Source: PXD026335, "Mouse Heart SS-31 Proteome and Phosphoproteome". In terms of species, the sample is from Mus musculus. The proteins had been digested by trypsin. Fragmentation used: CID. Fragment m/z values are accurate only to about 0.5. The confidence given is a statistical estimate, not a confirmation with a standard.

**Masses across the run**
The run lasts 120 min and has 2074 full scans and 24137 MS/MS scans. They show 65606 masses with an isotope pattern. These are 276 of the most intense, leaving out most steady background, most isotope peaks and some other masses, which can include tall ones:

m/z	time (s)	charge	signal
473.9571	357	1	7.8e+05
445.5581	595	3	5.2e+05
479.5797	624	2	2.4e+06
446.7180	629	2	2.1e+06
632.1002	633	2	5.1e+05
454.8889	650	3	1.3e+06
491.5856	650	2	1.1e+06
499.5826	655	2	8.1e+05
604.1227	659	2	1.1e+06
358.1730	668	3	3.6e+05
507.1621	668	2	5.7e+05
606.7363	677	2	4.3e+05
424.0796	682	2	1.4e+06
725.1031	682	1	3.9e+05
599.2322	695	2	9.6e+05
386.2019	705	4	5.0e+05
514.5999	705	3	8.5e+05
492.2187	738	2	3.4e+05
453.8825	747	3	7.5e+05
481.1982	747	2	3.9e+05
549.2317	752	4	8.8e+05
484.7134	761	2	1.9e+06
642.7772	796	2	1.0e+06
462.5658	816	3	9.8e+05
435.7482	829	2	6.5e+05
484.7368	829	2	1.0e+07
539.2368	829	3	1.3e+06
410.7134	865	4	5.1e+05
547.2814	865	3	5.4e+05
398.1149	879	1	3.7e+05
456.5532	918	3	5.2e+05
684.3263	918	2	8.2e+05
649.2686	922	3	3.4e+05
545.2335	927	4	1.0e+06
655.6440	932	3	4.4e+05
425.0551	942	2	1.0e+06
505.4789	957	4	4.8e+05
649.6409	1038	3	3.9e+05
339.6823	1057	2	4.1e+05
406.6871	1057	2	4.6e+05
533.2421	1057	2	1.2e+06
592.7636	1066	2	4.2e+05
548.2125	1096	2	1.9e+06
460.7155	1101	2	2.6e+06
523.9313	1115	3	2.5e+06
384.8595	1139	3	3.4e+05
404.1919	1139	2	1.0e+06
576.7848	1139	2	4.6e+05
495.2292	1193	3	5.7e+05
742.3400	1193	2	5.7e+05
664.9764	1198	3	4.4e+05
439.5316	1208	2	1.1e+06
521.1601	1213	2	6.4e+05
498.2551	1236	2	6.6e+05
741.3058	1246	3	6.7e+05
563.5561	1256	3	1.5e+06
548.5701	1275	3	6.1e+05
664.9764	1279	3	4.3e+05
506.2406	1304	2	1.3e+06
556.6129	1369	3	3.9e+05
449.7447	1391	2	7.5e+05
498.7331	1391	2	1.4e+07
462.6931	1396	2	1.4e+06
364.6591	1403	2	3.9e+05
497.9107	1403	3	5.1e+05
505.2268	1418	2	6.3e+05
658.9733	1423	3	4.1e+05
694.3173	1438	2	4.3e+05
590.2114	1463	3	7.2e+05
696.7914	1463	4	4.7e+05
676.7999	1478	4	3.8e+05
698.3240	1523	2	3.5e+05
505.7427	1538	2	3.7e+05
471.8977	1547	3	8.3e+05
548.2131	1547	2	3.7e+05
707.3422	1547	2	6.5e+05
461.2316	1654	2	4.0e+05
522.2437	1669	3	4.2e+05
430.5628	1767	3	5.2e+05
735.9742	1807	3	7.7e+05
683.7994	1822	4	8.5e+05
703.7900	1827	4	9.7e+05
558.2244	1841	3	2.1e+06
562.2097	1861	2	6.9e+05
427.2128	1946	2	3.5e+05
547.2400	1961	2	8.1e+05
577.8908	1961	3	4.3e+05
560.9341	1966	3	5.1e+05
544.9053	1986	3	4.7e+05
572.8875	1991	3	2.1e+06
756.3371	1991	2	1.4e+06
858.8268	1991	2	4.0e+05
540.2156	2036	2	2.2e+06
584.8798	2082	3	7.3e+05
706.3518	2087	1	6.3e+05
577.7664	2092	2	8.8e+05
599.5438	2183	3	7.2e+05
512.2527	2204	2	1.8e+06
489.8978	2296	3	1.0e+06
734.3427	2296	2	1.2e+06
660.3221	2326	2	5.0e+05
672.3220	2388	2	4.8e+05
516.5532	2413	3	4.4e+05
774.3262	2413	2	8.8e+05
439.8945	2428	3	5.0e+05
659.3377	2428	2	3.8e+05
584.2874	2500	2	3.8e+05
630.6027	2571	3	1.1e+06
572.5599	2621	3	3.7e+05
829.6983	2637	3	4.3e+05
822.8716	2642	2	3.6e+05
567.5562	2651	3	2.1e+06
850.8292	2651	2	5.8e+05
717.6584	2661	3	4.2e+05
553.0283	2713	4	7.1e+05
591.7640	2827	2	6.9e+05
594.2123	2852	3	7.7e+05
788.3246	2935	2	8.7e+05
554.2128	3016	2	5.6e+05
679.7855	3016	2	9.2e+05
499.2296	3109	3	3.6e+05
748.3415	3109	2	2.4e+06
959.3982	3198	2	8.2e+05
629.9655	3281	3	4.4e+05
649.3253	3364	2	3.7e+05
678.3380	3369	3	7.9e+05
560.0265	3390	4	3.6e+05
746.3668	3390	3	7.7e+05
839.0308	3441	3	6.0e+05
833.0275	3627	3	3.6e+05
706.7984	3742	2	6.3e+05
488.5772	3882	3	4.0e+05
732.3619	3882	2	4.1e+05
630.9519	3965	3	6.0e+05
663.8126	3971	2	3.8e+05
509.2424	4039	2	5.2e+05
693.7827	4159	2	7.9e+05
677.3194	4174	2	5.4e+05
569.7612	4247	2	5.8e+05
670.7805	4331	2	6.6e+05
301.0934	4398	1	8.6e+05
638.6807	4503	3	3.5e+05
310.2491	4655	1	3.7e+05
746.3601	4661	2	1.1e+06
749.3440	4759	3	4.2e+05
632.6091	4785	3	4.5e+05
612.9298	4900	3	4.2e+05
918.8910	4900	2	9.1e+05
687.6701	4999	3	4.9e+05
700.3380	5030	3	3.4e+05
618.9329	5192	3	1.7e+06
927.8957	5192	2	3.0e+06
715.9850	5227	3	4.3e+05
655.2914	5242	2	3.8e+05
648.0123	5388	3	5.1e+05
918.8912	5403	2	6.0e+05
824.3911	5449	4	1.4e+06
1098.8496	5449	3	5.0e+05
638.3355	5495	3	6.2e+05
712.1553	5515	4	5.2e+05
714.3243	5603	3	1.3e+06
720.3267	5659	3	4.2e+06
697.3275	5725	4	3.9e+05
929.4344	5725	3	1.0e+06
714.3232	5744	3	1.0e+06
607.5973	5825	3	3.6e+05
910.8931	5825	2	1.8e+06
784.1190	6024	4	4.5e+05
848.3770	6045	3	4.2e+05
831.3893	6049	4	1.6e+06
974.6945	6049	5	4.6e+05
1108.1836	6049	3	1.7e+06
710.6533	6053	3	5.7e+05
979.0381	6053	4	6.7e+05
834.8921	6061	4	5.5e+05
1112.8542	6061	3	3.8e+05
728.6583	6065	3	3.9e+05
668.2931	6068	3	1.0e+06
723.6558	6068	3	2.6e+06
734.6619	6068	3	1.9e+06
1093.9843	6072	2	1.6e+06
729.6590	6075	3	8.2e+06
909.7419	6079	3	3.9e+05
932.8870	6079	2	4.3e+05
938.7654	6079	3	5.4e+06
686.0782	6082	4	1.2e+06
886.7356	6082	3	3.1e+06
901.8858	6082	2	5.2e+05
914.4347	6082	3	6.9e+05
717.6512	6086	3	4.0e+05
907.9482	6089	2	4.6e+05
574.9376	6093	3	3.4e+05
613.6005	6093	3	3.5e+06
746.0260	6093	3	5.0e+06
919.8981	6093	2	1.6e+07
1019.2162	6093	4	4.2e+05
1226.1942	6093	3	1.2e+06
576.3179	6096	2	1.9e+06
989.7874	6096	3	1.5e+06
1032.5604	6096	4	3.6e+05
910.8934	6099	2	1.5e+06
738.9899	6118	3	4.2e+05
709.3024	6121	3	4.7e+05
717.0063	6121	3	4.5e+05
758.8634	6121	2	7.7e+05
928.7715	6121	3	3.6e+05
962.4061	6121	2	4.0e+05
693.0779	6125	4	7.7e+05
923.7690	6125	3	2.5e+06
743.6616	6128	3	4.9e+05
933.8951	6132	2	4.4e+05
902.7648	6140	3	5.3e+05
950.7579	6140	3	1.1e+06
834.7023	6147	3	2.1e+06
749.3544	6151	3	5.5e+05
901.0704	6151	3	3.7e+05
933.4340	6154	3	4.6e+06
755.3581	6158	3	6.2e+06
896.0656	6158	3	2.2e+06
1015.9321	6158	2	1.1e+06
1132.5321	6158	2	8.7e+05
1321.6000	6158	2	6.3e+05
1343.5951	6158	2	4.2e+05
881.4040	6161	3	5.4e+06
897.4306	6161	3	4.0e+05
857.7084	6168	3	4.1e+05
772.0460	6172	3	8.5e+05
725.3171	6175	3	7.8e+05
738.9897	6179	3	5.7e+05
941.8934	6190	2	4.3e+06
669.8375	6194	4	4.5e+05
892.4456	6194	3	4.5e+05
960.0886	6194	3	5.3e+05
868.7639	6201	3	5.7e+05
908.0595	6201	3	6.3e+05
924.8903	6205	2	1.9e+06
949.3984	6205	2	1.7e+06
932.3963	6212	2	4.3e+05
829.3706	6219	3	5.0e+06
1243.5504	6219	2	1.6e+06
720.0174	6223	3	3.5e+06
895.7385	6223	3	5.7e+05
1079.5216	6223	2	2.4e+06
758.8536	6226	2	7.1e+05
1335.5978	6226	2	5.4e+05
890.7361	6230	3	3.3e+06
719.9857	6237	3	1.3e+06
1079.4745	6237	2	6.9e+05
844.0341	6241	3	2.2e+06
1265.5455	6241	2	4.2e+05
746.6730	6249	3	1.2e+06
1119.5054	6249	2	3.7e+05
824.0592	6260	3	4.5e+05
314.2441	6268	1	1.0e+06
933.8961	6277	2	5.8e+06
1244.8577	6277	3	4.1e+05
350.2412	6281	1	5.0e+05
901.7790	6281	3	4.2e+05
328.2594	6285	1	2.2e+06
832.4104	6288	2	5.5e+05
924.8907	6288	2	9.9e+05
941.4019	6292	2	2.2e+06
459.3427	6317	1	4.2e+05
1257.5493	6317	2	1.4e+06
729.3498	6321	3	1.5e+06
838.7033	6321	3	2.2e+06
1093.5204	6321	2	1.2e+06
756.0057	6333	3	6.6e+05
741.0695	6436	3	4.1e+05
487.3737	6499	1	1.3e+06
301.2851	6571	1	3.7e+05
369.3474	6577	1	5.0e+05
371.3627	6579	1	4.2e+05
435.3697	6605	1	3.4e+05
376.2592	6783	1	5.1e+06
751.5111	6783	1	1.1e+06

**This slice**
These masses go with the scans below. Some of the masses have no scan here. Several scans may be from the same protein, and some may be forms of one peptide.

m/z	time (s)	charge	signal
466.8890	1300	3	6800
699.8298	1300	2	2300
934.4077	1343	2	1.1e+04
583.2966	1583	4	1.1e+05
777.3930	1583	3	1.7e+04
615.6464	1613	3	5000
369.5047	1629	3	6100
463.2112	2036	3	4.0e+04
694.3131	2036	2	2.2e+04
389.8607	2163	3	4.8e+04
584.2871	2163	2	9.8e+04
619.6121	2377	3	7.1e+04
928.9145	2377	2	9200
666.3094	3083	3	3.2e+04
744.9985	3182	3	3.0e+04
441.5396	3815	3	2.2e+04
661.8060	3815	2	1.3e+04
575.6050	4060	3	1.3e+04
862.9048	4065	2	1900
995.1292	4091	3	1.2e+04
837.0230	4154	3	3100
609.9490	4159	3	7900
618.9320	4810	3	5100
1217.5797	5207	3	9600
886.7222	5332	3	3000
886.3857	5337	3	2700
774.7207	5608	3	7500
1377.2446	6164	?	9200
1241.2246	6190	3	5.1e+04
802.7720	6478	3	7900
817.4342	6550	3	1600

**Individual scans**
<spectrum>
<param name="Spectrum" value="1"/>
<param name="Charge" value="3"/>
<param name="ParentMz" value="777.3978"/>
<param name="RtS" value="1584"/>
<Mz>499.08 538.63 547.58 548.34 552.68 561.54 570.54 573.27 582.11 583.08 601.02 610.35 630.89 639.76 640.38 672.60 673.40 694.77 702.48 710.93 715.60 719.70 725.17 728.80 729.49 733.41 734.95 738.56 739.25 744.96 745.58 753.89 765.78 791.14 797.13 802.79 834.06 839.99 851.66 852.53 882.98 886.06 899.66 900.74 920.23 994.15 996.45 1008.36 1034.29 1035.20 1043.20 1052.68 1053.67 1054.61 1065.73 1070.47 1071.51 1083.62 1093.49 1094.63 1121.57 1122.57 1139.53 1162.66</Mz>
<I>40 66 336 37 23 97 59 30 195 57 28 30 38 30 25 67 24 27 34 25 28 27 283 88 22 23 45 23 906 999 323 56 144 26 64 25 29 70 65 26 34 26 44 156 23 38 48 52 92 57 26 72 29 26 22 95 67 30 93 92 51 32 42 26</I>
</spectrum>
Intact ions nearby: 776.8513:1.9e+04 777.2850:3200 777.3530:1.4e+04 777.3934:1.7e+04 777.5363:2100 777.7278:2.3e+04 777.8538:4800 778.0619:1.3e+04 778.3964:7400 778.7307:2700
First choice: EADSKPVSQKS(ph)PPPAEKVEVK (confidence 0.90)
From: BAG family molecular chaperone regulator 3 (Bag3, Q9JLV1)
Assignments:
y8: 899.66
y10: 1093.49
y10^2: 547.58
y16^2: 900.74
b10: 1070.47
y11-H3PO4: 1162.66
y11-H3PO4^2: 582.11
b11-H3PO4: 1139.53
b11-H3PO4^2: 570.54
b19-H3PO4^2: 994.15
precursor-H3PO4^3: 744.96
b10 iso1: 1071.51

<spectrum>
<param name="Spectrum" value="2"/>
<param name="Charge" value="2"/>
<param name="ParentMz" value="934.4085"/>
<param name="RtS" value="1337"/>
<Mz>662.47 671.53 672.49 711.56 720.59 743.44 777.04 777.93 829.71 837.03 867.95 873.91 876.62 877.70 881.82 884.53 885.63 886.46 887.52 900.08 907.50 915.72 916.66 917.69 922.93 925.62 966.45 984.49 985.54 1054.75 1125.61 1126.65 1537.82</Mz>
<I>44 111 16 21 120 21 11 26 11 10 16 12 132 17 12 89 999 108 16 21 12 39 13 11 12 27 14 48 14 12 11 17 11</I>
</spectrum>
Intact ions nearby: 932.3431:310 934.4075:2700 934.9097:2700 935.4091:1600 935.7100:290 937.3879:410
First choice: IAEDPSRDGPSPTSGSS(ph)K (confidence 0.25); or IAEDPSRDGPSPTS(ph)GSSK (confidence 0.25); or IAEDPSRDGPSPTSGS(ph)SK (confidence 0.25); or IAEDPSRDGPSPT(ph)SGSSK (confidence 0.10)
These differ only in where the modification sits.
From: Ryanodine receptor 2 (Ryr2, E9Q401)
Assignments (top candidate):
y7: 743.44
y10: 984.49
y14^2: 720.59
b8: 884.53
b13^2: 662.47
y14-H3PO4^2: 671.53
y14-H2O^2: 711.56
precursor-H3PO4^2: 885.63
precursor-H2O^2: 925.62
y10 iso1: 985.54

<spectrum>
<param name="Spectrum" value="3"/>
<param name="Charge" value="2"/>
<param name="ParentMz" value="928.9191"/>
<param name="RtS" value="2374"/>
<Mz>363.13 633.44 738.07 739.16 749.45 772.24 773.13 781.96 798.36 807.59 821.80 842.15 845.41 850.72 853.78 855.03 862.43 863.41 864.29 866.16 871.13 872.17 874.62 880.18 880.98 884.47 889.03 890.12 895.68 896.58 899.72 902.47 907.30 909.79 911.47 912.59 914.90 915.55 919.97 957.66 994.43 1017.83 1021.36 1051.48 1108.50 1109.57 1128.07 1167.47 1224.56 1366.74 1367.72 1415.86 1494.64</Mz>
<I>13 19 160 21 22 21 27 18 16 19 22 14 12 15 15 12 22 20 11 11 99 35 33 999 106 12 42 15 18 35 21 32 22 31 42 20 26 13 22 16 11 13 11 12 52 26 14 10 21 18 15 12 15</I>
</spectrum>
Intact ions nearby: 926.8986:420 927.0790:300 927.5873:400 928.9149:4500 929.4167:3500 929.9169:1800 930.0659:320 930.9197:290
First choice: SQS(ph)PLRGGMTEAAQTDK (confidence 0.95); or S(ph)QSPLRGGMTEAAQTDK (confidence 0.05)
These differ only in where the modification sits.
From: BAG family molecular chaperone regulator 3 (Bag3, Q9JLV1)
Assignments (top candidate):
y11: 1108.50
y14^2: 738.07
b11: 1224.56
b14: 1494.64
b9-H3PO4: 896.58
precursor-H3PO4^2: 880.18
precursor-H2O^2: 919.97
y11 iso1: 1109.57

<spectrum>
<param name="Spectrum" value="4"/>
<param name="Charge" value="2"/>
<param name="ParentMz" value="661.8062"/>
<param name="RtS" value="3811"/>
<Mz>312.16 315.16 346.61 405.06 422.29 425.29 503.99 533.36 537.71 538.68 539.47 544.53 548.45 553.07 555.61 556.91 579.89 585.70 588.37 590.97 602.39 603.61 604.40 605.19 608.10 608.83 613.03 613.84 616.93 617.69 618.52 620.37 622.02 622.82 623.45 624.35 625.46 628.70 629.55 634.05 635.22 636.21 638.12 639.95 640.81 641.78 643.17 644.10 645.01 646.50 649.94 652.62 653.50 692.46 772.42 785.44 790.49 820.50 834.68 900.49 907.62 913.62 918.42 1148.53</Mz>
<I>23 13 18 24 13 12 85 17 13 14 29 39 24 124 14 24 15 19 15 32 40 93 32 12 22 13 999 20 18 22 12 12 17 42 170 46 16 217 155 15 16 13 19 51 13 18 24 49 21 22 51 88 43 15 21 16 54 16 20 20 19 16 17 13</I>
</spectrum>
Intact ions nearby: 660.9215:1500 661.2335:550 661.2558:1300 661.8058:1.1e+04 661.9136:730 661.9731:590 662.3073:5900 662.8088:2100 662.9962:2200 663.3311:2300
First choice: FAWQS(ph)PTIHR (confidence 0.95)
From: Sorbin and SH3 domain containing 1 (Sorbs1, A0A668KLG2)
Assignments:
y2: 312.16
y5: 623.45
y6: 790.49
y8^2: 553.07
b3: 405.06
y6-H3PO4: 692.46
y6-H2O: 772.42
y7-H3PO4: 820.50
y8-H3PO4^2: 503.99
y9-H3PO4^2: 539.47
b5-H3PO4: 602.39
precursor-H3PO4^2: 613.03
precursor-H2O^2: 652.62
y5 iso1: 624.35

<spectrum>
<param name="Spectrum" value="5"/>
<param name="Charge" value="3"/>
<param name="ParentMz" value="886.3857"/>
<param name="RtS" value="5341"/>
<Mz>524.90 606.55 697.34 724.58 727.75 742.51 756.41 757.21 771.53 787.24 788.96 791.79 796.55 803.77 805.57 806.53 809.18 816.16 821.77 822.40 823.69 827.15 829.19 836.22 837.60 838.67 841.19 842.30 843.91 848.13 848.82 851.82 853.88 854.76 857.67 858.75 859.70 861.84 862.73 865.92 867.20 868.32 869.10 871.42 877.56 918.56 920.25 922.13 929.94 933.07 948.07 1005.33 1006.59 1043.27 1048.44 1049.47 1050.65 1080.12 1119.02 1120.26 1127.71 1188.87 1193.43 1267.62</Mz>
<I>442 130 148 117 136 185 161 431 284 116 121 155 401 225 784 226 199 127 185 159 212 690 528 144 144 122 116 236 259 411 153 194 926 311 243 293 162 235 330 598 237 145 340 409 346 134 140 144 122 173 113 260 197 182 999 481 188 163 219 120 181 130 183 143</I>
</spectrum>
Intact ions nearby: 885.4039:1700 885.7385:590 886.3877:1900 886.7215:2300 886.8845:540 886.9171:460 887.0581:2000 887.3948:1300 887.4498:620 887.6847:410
First choice: SRS(ph)PVDSPVPASMFAPEPSS(ph)PGAAR (confidence 0.35); or SRSPVDS(ph)PVPASMFAPEPSS(ph)PGAAR (confidence 0.35); or SRS(ph)PVDSPVPASMFAPEPS(ph)SPGAAR (confidence 0.10); or SRSPVDS(ph)PVPASMFAPEPS(ph)SPGAAR (confidence 0.10)
These differ only in where the modification sits.
From: GTP-binding protein 1 (Gtpbp1, O08582)
Assignments (top candidate):
y8: 822.40
y10: 1048.44
y10^2: 524.90
y16^2: 827.15
y24^3: 857.67
b7: 809.18
b9: 1005.33
b15^2: 805.57
b17^2: 918.56
b15-H3PO4^2: 756.41
b15-H2O^2: 796.55
precursor-H3PO4^3: 853.88
y10 iso1: 1049.47

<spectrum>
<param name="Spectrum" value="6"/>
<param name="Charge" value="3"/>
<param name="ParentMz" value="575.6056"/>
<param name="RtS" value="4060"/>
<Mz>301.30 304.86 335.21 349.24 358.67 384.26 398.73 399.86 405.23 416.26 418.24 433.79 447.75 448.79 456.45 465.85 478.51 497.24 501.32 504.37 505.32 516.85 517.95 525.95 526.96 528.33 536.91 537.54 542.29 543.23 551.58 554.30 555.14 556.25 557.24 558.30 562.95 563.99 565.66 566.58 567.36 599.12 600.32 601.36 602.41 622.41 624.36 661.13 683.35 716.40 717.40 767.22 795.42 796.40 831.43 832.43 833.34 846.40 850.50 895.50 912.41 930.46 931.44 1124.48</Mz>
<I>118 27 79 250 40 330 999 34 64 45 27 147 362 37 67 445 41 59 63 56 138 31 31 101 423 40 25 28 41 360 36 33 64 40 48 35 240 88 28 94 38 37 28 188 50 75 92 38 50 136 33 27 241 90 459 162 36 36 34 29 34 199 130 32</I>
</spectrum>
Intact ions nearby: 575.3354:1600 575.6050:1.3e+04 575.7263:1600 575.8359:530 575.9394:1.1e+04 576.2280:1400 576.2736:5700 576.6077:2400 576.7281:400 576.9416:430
First choice: GRGFT(ph)PVVDDPVTER (confidence 0.99)
From: Nebulette (Nebl, B7ZCI2)
Assignments:
y3: 405.23
y4: 504.37
y5: 601.36
y5^2: 301.30
y6: 716.40
y6^2: 358.67
y7: 831.43
y7^2: 416.26
y8: 930.46
y8^2: 465.85
b4: 418.24
b7: 795.42
b8^2: 447.75
b9^2: 505.32
b10: 1124.48
b10^2: 562.95
b5-H3PO4: 501.32
b9-H3PO4^2: 456.45
precursor-H3PO4^3: 543.23
y5 iso1: 602.41
y6 iso1: 717.40
b7 iso1: 796.40
y7 iso1: 832.43
y8 iso1: 931.44

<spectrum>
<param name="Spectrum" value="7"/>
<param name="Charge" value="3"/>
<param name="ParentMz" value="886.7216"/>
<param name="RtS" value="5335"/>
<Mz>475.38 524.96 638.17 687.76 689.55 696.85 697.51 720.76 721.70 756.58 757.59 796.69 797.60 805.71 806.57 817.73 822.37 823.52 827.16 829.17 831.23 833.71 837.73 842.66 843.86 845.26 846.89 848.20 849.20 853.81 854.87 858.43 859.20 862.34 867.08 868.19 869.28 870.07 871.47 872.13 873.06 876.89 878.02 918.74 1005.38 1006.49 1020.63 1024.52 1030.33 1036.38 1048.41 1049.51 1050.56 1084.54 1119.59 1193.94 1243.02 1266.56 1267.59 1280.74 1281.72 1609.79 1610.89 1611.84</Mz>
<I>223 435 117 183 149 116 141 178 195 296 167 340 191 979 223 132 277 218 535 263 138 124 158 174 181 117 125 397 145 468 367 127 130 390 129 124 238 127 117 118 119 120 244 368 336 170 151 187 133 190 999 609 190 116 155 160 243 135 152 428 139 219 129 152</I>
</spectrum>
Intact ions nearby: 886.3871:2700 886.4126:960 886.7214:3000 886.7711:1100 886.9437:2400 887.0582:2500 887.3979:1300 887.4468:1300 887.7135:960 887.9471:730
First choice: SRSPVDS(ph)PVPASMFAPEPSS(ph)PGAAR as its M+1 isotope (confidence 0.40); or SRS(ph)PVDSPVPASMFAPEPSS(ph)PGAAR as its M+1 isotope (confidence 0.35); or S(ph)RSPVDSPVPASMFAPEPSS(ph)PGAAR as its M+1 isotope (confidence 0.05)
These differ only in where the modification sits.
From: GTP-binding protein 1 (Gtpbp1, O08582), if the peptide is right
Assignments (top candidate):
y6: 638.17
y8: 822.37
y10: 1048.41
y10^2: 524.96
y11: 1119.59
y12: 1266.56
y16^2: 827.16
y17^2: 876.89
b9: 1005.38
b15: 1609.79
b15^2: 805.71
b17^2: 918.74
b10-H2O: 1084.54
b14-H3PO4^2: 720.76
b15-H3PO4^2: 756.58
precursor-H3PO4^3: 853.81
b9 iso1: 1006.49
y10 iso1: 1049.51
b15 iso1: 1610.89

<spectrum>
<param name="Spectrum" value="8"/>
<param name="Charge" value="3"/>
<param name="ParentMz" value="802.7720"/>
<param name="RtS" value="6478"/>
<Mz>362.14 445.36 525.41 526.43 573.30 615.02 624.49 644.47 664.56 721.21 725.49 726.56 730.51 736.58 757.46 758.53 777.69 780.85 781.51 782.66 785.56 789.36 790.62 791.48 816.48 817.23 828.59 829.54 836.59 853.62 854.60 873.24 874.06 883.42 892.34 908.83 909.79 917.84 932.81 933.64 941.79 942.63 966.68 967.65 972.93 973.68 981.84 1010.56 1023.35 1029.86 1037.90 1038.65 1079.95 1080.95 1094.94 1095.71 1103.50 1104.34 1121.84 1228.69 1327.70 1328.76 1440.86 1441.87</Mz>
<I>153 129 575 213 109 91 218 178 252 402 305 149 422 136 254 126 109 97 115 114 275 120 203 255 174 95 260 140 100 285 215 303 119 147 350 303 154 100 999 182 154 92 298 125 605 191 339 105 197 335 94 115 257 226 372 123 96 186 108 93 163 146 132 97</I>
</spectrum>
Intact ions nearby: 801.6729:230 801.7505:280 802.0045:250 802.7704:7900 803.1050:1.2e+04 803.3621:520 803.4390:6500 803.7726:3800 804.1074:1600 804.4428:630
First choice: AEMLQALASLEAVLLQTVYNTK (confidence 0.99)
From: Basement membrane-specific heparan sulfate proteoglycan core protein (Hspg2, Q05793)
Assignments:
y4: 525.41
y5: 624.49
y6: 725.49
y7: 853.62
y8: 966.68
y17^2: 917.84
y18^2: 981.84
b4: 445.36
b5: 573.30
b6: 644.47
b7: 757.46
b8: 828.59
b12: 1228.69
b12^2: 615.02
b13: 1327.70
b13^2: 664.56
b14: 1440.86
b14^2: 721.21
b15^2: 777.69
b17^2: 892.34
b18^2: 941.79
b19^2: 1023.35
y7-NH3: 836.59
y16-H2O^2: 873.24
y17-H2O^2: 908.83
y20-H2O^2: 1094.94
b18-H2O^2: 932.81
b21-H2O^2: 1121.84
y4 iso1: 526.43
y6 iso1: 726.56
b7 iso1: 758.53
b8 iso1: 829.54
y8 iso1: 967.65
b13 iso1: 1328.76
b14 iso1: 1441.87

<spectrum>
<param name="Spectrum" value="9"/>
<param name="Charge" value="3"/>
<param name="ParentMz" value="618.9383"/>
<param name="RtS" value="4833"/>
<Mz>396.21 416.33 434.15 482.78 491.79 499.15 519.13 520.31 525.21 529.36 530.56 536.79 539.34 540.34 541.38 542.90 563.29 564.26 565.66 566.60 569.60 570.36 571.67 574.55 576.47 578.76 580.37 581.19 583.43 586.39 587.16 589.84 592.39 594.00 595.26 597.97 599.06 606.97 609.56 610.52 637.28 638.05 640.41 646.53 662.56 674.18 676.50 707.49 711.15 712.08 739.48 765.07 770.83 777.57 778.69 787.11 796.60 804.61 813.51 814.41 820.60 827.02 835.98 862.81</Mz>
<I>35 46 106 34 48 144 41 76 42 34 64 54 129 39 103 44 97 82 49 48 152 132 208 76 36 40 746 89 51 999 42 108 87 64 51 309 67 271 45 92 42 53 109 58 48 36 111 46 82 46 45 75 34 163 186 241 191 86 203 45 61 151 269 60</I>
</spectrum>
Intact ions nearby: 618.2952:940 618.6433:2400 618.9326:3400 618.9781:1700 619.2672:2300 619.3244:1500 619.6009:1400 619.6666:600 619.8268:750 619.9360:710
First choice: unidentified

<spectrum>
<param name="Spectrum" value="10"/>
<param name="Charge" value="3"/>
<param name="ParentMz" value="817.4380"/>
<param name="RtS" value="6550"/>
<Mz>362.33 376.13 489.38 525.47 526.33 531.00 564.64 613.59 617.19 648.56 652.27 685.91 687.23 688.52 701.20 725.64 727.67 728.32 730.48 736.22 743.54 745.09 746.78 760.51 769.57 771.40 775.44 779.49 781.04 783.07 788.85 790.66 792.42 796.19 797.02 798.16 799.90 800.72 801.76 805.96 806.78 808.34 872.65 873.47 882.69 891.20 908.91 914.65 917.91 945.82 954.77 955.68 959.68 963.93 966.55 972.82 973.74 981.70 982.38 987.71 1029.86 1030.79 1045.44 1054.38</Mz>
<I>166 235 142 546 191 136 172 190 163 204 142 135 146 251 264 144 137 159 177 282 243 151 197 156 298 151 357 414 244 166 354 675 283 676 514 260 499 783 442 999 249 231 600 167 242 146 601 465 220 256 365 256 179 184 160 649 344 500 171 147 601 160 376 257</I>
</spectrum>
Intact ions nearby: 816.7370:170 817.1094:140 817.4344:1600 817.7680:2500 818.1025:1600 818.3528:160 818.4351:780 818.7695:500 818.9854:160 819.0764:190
Against scan 8, this peptide measures about 44.00 Da heavier. The peaks in common include that scan's y4, y6, y8, y17^2 and y18^2. Moved by the same mass, divided by the ion's charge: that scan's b4 to 489.38, b6 to 688.52, b8 to 872.65, b15^2 to 799.90, b18^2 to 963.93.
First choice: (fo)-AEM(ox)LQALASLEAVLLQTVYNTK (confidence 0.90)
From: Basement membrane-specific heparan sulfate proteoglycan core protein (Hspg2, Q05793)
Assignments:
y3: 362.33
y4: 525.47
y6: 725.64
y8: 966.55
y13^2: 746.78
y17^2: 917.91
y18^2: 981.70
b3: 376.13
b4: 489.38
b6: 688.52
b8: 872.65
b9: 959.68
b15^2: 799.90
b18^2: 963.93
b19^2: 1045.44
b18-H2O^2: 954.77
y4 iso1: 526.33
b8 iso1: 873.47

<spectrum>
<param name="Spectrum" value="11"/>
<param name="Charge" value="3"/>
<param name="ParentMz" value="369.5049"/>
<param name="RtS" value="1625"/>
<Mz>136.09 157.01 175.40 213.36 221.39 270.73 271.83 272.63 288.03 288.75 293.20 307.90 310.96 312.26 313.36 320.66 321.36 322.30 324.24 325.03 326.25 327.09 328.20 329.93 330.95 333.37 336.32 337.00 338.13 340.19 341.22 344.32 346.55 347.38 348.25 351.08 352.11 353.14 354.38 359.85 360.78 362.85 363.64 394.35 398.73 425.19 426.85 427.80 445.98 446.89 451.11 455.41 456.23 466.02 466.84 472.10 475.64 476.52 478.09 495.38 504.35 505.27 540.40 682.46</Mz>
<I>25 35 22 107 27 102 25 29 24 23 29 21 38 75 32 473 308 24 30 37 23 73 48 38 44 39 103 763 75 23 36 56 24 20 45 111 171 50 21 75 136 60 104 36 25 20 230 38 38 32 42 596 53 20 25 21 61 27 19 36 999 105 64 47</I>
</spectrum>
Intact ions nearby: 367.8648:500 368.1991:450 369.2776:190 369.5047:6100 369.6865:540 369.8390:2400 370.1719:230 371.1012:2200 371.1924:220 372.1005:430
First choice: VGGS(ph)SVDLHR (confidence 0.80); or VGGSS(ph)VDLHR (confidence 0.15)
These differ only in where the modification sits.
From: Catenin delta-1 (Ctnnd1, P30999)
Assignments (top candidate):
y2: 312.26
y3: 425.19
y3^2: 213.36
y4: 540.40
y4^2: 270.73
y5^2: 320.66
y9^2: 504.35
y8-H3PO4^2: 426.85
y9-H3PO4^2: 455.41
precursor-H3PO4^3: 337.00

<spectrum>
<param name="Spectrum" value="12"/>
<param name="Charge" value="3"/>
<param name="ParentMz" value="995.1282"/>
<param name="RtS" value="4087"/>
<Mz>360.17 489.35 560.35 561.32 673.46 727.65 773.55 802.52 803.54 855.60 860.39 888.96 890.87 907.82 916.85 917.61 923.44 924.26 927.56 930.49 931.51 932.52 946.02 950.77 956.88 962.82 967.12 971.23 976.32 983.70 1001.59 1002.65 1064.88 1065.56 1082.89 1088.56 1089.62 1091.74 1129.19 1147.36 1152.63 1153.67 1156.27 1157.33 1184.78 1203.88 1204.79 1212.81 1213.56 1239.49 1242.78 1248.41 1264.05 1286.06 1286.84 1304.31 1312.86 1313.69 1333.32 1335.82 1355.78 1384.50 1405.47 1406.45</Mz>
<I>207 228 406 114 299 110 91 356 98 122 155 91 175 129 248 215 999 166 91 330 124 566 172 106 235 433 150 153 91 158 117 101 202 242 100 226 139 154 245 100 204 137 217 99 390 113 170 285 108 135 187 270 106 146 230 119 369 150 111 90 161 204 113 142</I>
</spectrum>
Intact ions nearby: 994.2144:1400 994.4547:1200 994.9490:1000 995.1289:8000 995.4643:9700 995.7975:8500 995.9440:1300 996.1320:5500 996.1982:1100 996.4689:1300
First choice: SEPVSVQKPTVTS(ph)VC(cam)SESAQELAEGQR (confidence 0.45); or SEPVSVQKPTVTSVC(cam)S(ph)ESAQELAEGQR (confidence 0.30); or SEPVSVQKPTVT(ph)SVC(cam)SESAQELAEGQR (confidence 0.10); or SEPVSVQKPTVTSVC(cam)SES(ph)AQELAEGQR (confidence 0.05)
These differ only in where the modification sits.
From: Isoform 3 of PDZ and LIM domain protein 5 (Pdlim5, Q8CI51-3) (or a close relative)
Assignments (top candidate):
y3: 360.17
y4: 489.35
y5: 560.35
y6: 673.46
y7: 802.52
y8: 930.49
y9: 1001.59
y10: 1088.56
y19^2: 1064.88
y20^2: 1129.19
y22^2: 1242.78
y23^2: 1286.06
y24^2: 1335.82
y25^2: 1384.50
y25^3: 923.44
b8: 855.60
b11: 1152.63
b20^2: 1091.74
b21^2: 1156.27
b22^2: 1212.81
b23^2: 1248.41
b24^2: 1312.86
b26^2: 1405.47
precursor-H3PO4^3: 962.82
y5 iso1: 561.32
y7 iso1: 803.54
y8 iso1: 931.51
y10 iso1: 1089.62
b11 iso1: 1153.67

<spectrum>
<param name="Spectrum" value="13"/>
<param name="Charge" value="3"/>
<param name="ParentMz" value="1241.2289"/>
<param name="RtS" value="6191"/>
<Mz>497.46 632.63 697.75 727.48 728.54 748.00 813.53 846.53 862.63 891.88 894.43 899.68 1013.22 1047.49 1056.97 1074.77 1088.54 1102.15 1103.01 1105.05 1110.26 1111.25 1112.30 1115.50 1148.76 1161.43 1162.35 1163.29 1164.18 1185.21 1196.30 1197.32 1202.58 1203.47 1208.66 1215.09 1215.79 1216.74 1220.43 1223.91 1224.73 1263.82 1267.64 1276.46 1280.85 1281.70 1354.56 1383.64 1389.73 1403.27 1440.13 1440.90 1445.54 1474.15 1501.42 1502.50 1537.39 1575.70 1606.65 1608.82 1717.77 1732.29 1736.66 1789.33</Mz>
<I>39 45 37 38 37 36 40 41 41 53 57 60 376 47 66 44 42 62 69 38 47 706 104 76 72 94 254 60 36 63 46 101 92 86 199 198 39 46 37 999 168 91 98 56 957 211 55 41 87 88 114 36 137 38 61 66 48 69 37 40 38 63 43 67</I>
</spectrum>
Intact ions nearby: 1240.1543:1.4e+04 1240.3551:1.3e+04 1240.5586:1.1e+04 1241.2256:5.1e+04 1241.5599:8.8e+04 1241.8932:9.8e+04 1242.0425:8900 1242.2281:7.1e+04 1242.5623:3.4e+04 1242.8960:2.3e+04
First choice: (pyro)-QSSM(ox)DS(ph)EGNFNPQPVDTSNITIPEKLEYFINK (confidence 0.30); or (pyro)-QSS(ph)M(ox)DSEGNFNPQPVDTSNITIPEKLEYFINK (confidence 0.30); or (pyro)-QS(ph)SM(ox)DSEGNFNPQPVDTSNITIPEKLEYFINK (confidence 0.30)
These differ only in where the modification sits.
From: Ryanodine receptor 2 (Ryr2, E9Q401)
Assignments (top candidate):
y6: 813.53
y12^2: 748.00
y17^2: 1013.22
y19^2: 1111.25
y21^2: 1223.91
y25^2: 1440.13
b10: 1162.35
b11: 1276.46
b13: 1501.42
y10-NH3: 1263.82
b25-H2O^2: 1389.73
y21-NH3^2 or y21-H2O^2: 1215.09
y22^2 or y10: 1280.85
precursor-H3PO4^3: 1208.66
b10 iso1: 1163.29
b13 iso1: 1502.50

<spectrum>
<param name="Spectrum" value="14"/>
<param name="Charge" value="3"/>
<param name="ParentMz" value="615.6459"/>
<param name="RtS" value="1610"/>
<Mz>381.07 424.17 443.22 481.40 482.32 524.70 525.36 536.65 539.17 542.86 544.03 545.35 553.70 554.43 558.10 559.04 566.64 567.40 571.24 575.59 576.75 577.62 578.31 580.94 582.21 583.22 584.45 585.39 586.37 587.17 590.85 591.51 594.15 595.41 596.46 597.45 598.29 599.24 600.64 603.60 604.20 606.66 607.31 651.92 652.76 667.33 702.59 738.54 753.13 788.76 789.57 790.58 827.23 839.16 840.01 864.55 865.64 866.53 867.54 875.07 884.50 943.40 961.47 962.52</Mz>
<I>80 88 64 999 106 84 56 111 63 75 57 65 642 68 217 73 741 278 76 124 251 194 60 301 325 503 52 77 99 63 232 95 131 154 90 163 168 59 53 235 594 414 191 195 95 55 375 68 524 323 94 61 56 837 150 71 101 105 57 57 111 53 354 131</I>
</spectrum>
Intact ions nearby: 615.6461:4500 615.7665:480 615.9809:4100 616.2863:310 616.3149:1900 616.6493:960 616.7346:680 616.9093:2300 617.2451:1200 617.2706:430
First choice: PATATTAAAQPPTAHGPER (confidence 0.99)
From: BAG family molecular chaperone regulator 3 (Bag3, Q9JLV1)
Assignments:
y5: 595.41
y8: 864.55
y9: 961.47
y9^2: 481.40
y10^2: 545.35
y11^2: 580.94
y13^2: 651.92
y14^2: 702.59
y15^2: 753.13
y16^2: 788.76
y17^2: 839.16
b10: 884.50
y5-NH3: 578.31
b5-H2O: 424.17
b6-H2O: 525.36
b8-H2O: 667.33
y9 iso1: 962.52

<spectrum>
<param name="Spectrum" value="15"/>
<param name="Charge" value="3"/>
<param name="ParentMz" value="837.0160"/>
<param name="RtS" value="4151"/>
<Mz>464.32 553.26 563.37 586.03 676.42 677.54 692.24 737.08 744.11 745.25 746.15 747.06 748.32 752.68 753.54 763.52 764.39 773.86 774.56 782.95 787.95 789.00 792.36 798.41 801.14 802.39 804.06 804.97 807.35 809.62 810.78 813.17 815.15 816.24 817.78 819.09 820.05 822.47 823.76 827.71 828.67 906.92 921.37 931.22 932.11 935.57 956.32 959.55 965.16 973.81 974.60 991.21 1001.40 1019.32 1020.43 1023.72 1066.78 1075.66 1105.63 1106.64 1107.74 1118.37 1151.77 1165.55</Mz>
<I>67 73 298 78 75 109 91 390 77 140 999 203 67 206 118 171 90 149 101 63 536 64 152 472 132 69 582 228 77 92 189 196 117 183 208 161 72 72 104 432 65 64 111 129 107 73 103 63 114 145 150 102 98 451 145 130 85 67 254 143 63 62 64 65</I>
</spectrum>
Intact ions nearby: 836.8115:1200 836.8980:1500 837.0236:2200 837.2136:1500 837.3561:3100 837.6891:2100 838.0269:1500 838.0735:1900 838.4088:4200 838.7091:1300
First choice: AS(ph)SSRSS(ph)PVPIDDDTASIVSSDR (confidence 0.20); or ASS(ph)SRSS(ph)PVPIDDDTASIVSSDR (confidence 0.15); or ASSS(ph)RSS(ph)PVPIDDDTASIVSSDR (confidence 0.15); or ASSSRS(ph)S(ph)PVPIDDDTASIVSSDR (confidence 0.10)
These differ only in where the modification sits.
From: Leucine-rich repeat flightless-interacting protein 2 (Lrrfip2, A0A668KLE1), if the peptide is right
Assignments (top candidate):
y4: 464.32
y5: 563.37
y6: 676.42
y7: 763.52
y9: 935.57
y11: 1165.55
y14^2: 746.15
b9: 1019.32
b14^2: 787.95
b19^2: 1023.72
y14-H2O^2: 737.08
b8-H3PO4: 822.47
b9-H3PO4: 921.37
b9-H2O: 1001.40
b18-H2O^2: 965.16
precursor-H3PO4^3: 804.06
y7 iso1: 764.39
b9 iso1: 1020.43

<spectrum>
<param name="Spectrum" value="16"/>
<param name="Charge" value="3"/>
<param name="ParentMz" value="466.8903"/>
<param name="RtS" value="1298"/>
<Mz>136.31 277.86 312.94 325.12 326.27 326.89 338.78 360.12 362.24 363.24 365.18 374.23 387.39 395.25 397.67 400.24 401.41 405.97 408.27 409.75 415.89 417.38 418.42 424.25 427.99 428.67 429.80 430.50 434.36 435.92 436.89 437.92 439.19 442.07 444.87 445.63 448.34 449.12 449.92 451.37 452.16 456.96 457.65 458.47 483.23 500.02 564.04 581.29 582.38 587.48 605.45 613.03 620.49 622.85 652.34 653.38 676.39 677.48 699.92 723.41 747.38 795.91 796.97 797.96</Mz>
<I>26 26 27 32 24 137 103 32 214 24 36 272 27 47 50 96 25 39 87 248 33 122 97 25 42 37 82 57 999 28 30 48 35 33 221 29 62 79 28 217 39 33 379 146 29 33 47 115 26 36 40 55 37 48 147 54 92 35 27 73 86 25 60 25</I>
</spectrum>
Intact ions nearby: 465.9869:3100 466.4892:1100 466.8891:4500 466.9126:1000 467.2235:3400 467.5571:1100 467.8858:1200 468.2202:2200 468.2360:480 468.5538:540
First choice: FRTEAAAAT(ph)PQR (confidence 0.99)
From: BAG family molecular chaperone regulator 3 (Bag3, Q9JLV1)
Assignments:
y3: 400.24
y4: 581.29
y5: 652.34
y5^2: 326.89
y6: 723.41
y6^2: 362.24
b5: 605.45
b6: 676.39
b6^2: 338.78
b7: 747.38
b7^2: 374.23
b8^2: 409.75
y4-H3PO4: 483.23
b9-H3PO4^2: 451.37
b11-H3PO4^2: 564.04
precursor-H3PO4^3: 434.36
y3 iso1: 401.41
y4 iso1: 582.38
y5 iso1: 653.38
b6 iso1: 677.48

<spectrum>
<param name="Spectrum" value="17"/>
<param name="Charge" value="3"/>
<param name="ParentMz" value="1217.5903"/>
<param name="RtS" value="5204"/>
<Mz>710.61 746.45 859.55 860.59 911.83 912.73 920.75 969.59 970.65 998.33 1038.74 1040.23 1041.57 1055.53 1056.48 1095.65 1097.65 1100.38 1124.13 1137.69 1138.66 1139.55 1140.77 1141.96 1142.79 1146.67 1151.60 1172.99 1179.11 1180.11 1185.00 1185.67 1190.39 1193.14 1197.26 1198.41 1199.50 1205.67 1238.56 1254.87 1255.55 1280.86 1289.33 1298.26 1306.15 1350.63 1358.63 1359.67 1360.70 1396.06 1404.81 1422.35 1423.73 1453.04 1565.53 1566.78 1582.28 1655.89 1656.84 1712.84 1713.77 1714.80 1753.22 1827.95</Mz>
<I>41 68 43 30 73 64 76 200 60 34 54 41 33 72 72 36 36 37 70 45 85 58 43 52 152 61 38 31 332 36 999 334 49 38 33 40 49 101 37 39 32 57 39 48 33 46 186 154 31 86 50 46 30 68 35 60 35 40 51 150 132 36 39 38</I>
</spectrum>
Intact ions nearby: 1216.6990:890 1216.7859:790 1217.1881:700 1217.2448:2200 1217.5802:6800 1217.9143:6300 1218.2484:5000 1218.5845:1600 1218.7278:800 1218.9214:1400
First choice: KRNS(ph)LESQDVLTNQEDGPSISESPVLNIENEK as its M+1 isotope (confidence 0.45); or KRNSLES(ph)QDVLTNQEDGPSISESPVLNIENEK as its M+1 isotope (confidence 0.35); or KRNSLESQDVLT(ph)NQEDGPSISESPVLNIENEK as its M+1 isotope (confidence 0.05)
These differ only in where the modification sits.
From: Cardiomyopathy-associated protein 5 (Cmya5, E9QLJ0)
Assignments (top candidate):
y6: 746.45
y7: 859.55
y9: 1055.53
y10: 1142.79
y12: 1358.63
y15: 1655.89
y16: 1712.84
y17: 1827.95
b9: 1138.66
b11: 1350.63
b16^2: 969.59
b20^2: 1146.67
b25^2: 1396.06
b16-H3PO4^2: 920.75
b20-H3PO4^2: 1097.65
b22-H3PO4^2: 1205.67
precursor-H3PO4^3: 1185.00
y7 iso1: 860.59
y12 iso1: 1359.67
y15 iso1: 1656.84
y16 iso1: 1713.77

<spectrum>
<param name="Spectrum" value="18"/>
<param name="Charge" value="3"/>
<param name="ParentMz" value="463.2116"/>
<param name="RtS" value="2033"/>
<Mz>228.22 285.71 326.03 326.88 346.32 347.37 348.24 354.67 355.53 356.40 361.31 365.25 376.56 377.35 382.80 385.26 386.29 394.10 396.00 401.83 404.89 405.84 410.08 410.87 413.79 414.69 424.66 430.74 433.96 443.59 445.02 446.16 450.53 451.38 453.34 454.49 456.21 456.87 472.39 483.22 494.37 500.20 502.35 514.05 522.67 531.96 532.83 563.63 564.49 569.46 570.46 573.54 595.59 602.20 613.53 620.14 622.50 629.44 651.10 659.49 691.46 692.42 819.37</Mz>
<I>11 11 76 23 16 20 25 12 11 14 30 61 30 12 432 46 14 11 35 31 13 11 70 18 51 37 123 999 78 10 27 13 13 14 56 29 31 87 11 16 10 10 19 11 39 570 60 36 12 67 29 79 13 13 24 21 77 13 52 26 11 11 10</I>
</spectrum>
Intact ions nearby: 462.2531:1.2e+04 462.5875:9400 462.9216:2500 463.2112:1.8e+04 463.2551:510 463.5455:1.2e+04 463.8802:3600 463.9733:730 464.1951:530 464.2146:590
First choice: SGT(ph)PVHC(cam)PSPIR (confidence 0.95); or S(ph)GTPVHC(cam)PSPIR (confidence 0.05)
These differ only in where the modification sits.
From: BAG family molecular chaperone regulator 3 (Bag3, Q9JLV1)
Assignments (top candidate):
y3: 385.26
y5: 569.46
y6^2: 365.25
y7^2: 433.96
y9^2: 531.96
y10^2: 622.50
y11^2: 651.10
b3: 326.03
b6: 659.49
y7-H2O^2: 424.66
y10-H3PO4^2: 573.54
y10-H3PO4^3: 382.80
b7-H3PO4^2: 361.31
b9-H3PO4^2: 453.34
precursor-H3PO4^3: 430.74
y3 iso1: 386.29
y5 iso1: 570.46

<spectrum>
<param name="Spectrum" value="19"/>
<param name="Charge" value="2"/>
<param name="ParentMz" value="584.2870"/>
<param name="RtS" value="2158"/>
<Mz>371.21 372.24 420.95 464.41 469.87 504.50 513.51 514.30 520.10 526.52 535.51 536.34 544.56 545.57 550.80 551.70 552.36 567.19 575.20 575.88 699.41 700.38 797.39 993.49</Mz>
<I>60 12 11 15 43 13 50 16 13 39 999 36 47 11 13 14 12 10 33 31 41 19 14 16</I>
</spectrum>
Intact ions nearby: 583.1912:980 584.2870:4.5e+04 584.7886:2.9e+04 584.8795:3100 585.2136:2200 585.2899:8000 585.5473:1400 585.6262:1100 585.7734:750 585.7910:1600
First choice: AASPFRS(ph)PVR (confidence 0.98)
From: BAG family molecular chaperone regulator 3 (Bag3, Q9JLV1)
Assignments:
y3: 371.21
y7^2: 469.87
y8^2: 513.51
b7-H3PO4: 699.41
precursor-H3PO4^2: 535.51
precursor-H2O^2: 575.20
y3 iso1: 372.24
b7-H3PO4 iso1: 700.38

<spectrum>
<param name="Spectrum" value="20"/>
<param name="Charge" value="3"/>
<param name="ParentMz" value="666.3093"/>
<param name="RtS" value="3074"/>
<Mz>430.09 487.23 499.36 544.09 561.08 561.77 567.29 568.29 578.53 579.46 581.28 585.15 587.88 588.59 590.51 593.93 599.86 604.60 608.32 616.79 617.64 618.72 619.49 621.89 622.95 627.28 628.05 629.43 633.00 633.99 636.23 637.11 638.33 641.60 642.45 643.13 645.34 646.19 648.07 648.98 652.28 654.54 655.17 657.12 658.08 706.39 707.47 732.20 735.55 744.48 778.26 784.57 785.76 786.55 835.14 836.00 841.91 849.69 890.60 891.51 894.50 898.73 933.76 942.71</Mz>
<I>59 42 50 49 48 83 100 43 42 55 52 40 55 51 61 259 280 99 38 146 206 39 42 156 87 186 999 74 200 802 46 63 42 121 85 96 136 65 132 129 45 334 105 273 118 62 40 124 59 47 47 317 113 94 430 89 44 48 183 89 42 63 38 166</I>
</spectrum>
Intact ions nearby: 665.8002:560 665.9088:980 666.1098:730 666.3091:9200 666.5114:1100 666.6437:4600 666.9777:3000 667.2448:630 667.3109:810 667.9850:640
First choice: ISQTSQVSIDAAHGYS(ph)PR (confidence 0.60); or ISQTSQVS(ph)IDAAHGYSPR (confidence 0.30)
These differ only in where the modification sits.
From: Ryanodine receptor 2 (Ryr2, E9Q401)
Assignments (top candidate):
y14^2: 784.57
y15^2: 835.14
y16^3: 599.86
y17^2: 942.71
b4: 430.09
b6: 645.34
b7: 744.48
y6-H2O: 778.26
y14-H3PO4^2: 735.55
y11^2 or b6-H2O: 627.28
precursor-H3PO4^3: 633.99
b6 iso1: 646.19

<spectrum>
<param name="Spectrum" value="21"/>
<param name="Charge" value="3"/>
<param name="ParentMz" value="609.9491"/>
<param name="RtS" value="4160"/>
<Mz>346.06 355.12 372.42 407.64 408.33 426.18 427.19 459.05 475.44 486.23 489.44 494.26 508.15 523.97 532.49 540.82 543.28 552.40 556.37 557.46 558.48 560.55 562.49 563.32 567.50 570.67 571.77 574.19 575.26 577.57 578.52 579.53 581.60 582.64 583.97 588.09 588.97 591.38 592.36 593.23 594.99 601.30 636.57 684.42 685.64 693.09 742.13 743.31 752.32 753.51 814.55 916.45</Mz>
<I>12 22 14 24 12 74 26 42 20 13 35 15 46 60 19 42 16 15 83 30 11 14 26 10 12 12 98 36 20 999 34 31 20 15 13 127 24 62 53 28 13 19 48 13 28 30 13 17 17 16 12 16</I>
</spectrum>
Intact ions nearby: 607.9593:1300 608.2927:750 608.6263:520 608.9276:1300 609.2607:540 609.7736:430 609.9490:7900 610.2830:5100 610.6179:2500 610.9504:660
First choice: (pyro)-QPHLFHAYS(ph)QPGVQR (confidence 0.99)
From: BAG family molecular chaperone regulator 3 (Bag3, Q9JLV1)
Assignments:
y5: 556.37
y7^2: 426.18
b7^2: 407.64
b5-H2O or b10-H3PO4^2: 588.09
precursor-H3PO4^3: 577.57
y5 iso1: 557.46

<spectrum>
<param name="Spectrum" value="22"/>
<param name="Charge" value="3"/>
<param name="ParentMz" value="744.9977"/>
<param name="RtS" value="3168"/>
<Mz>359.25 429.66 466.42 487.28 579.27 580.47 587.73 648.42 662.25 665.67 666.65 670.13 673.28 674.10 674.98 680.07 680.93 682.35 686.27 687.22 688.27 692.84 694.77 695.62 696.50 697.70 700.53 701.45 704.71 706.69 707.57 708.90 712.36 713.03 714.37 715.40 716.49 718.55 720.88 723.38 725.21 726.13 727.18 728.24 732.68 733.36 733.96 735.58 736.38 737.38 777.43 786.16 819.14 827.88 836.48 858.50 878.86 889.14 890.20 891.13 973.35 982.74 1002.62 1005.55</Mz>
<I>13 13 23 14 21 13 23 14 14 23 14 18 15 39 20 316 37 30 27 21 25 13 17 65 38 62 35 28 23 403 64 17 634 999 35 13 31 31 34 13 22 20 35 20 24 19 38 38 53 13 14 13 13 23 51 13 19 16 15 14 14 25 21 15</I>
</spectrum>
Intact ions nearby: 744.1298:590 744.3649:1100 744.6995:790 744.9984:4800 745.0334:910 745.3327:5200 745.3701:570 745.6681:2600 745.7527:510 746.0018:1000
First choice: RIS(ph)QTS(ph)QVSIDAAHGYSPR (confidence 0.30); or RIS(ph)QTSQVS(ph)IDAAHGYSPR (confidence 0.25); or RIS(ph)QT(ph)SQVSIDAAHGYSPR (confidence 0.20); or RISQT(ph)S(ph)QVSIDAAHGYSPR (confidence 0.10)
These differ only in where the modification sits.
From: Ryanodine receptor 2 (Ryr2, E9Q401)
Assignments (top candidate):
y5: 579.27
y6: 716.49
b11^2: 688.27
b14^2: 827.88
precursor-H3PO4^3: 712.36

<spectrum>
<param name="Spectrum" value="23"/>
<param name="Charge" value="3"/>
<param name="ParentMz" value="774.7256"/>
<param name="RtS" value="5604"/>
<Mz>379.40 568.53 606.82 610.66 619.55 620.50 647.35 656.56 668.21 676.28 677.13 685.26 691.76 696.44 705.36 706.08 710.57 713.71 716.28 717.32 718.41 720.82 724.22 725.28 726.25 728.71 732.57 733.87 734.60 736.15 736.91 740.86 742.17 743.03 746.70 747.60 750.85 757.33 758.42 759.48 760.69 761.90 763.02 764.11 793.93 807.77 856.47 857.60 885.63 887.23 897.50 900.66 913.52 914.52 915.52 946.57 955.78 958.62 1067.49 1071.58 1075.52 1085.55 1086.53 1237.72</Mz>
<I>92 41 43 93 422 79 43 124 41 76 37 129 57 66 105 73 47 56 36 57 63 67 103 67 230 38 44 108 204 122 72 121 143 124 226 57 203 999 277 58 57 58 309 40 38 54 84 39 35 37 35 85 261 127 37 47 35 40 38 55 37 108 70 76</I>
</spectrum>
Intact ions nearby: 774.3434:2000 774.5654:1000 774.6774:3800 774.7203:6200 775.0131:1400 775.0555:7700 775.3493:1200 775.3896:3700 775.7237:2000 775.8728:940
First choice: KQSVFGAS(ph)SLPAGVGVPEQLDR (confidence 0.40); or KQSVFGASS(ph)LPAGVGVPEQLDR (confidence 0.30); or KQS(ph)VFGASSLPAGVGVPEQLDR (confidence 0.15)
These differ only in where the modification sits.
From: Inositol 1,4,5-trisphosphate-gated calcium channel ITPR3 (Itpr3, P70227)
Assignments (top candidate):
y6: 757.33
y6^2: 379.40
y7: 856.47
y8: 913.52
y12: 1237.72
y12^2: 619.55
b6: 647.35
b7: 718.41
b10: 1085.55
b14^2: 705.36
b15^2: 733.87
b10-H2O: 1067.49
b13-H3PO4^2: 606.82
b14-H3PO4^2: 656.56
b15-H3PO4^2: 685.26
b16-H3PO4^2: 734.60
precursor-H3PO4^3: 742.17
y6 iso1: 758.42
y7 iso1: 857.60
y8 iso1: 914.52
b10 iso1: 1086.53

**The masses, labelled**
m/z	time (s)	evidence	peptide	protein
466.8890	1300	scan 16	FRTEAAAAT(ph)PQR	Bag3
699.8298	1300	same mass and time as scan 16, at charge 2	FRTEAAAAT(ph)PQR	Bag3
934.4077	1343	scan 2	IAEDPSRDGPSPTSGSS(ph)K (site uncertain)	Ryr2
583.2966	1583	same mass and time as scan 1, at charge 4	EADSKPVSQKS(ph)PPPAEKVEVK	Bag3
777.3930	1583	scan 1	EADSKPVSQKS(ph)PPPAEKVEVK	Bag3
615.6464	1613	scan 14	PATATTAAAQPPTAHGPER	Bag3
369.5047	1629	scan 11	VGGS(ph)SVDLHR (site uncertain)	Ctnnd1
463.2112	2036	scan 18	SGT(ph)PVHC(cam)PSPIR (site uncertain)	Bag3
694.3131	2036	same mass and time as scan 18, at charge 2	SGT(ph)PVHC(cam)PSPIR (site uncertain)	Bag3
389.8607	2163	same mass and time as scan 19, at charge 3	AASPFRS(ph)PVR	Bag3
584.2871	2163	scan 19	AASPFRS(ph)PVR	Bag3
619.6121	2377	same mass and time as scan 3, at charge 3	SQS(ph)PLRGGMTEAAQTDK (site uncertain)	Bag3
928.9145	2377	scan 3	SQS(ph)PLRGGMTEAAQTDK (site uncertain)	Bag3
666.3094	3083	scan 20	ISQTSQVSIDAAHGYS(ph)PR (site uncertain)	Ryr2
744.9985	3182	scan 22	RIS(ph)QTS(ph)QVSIDAAHGYSPR (site uncertain)	Ryr2
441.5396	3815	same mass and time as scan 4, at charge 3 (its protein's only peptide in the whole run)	FAWQS(ph)PTIHR	Sorbs1 (rests on one peptide)
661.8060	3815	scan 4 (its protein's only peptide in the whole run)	FAWQS(ph)PTIHR	Sorbs1 (rests on one peptide)
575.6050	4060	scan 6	GRGFT(ph)PVVDDPVTER	Nebl
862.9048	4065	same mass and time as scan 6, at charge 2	GRGFT(ph)PVVDDPVTER	Nebl
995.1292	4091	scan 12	SEPVSVQKPTVTS(ph)VC(cam)SESAQELAEGQR (site uncertain)	Pdlim5 (or a close relative)
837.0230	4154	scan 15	AS(ph)SSRSS(ph)PVPIDDDTASIVSSDR (only a guess)	Lrrfip2, if the peptide is right
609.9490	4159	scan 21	(pyro)-QPHLFHAYS(ph)QPGVQR	Bag3
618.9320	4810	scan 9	unassigned	-
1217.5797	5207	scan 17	KRNS(ph)LESQDVLTNQEDGPSISESPVLNIENEK as its M+1 isotope (site uncertain)	Cmya5
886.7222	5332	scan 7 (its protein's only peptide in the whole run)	SRSPVDS(ph)PVPASMFAPEPSS(ph)PGAAR as its M+1 isotope (only a guess)	Gtpbp1, if the peptide is right (rests on one peptide)
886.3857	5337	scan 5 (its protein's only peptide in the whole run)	SRS(ph)PVDSPVPASMFAPEPSS(ph)PGAAR (site uncertain)	Gtpbp1 (rests on one peptide)
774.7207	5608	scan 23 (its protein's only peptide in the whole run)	KQSVFGAS(ph)SLPAGVGVPEQLDR (site uncertain)	Itpr3 (rests on one peptide)
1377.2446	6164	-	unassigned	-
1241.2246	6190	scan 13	(pyro)-QSSM(ox)DS(ph)EGNFNPQPVDTSNITIPEKLEYFINK (site uncertain)	Ryr2
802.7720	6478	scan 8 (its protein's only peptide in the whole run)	AEMLQALASLEAVLLQTVYNTK	Hspg2 (rests on one peptide)
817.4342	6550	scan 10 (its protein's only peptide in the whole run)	(fo)-AEM(ox)LQALASLEAVLLQTVYNTK	Hspg2 (rests on one peptide)

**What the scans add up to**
- Scans 1, 3, 14, 16, 18, 19 and 21: 7 peptides of BAG family molecular chaperone regulator 3 (Bag3, Q9JLV1). These scans cover residues 109-152, 158-176, 268-277, 289-300 and 350-370 of its 577 residues.
- Scans 2, 13, 20 and 22: 4 peptides of Ryanodine receptor 2 (Ryr2, E9Q401). These scans cover residues 2352-2369, 2691-2722 and 2805-2823 of its 4966 residues.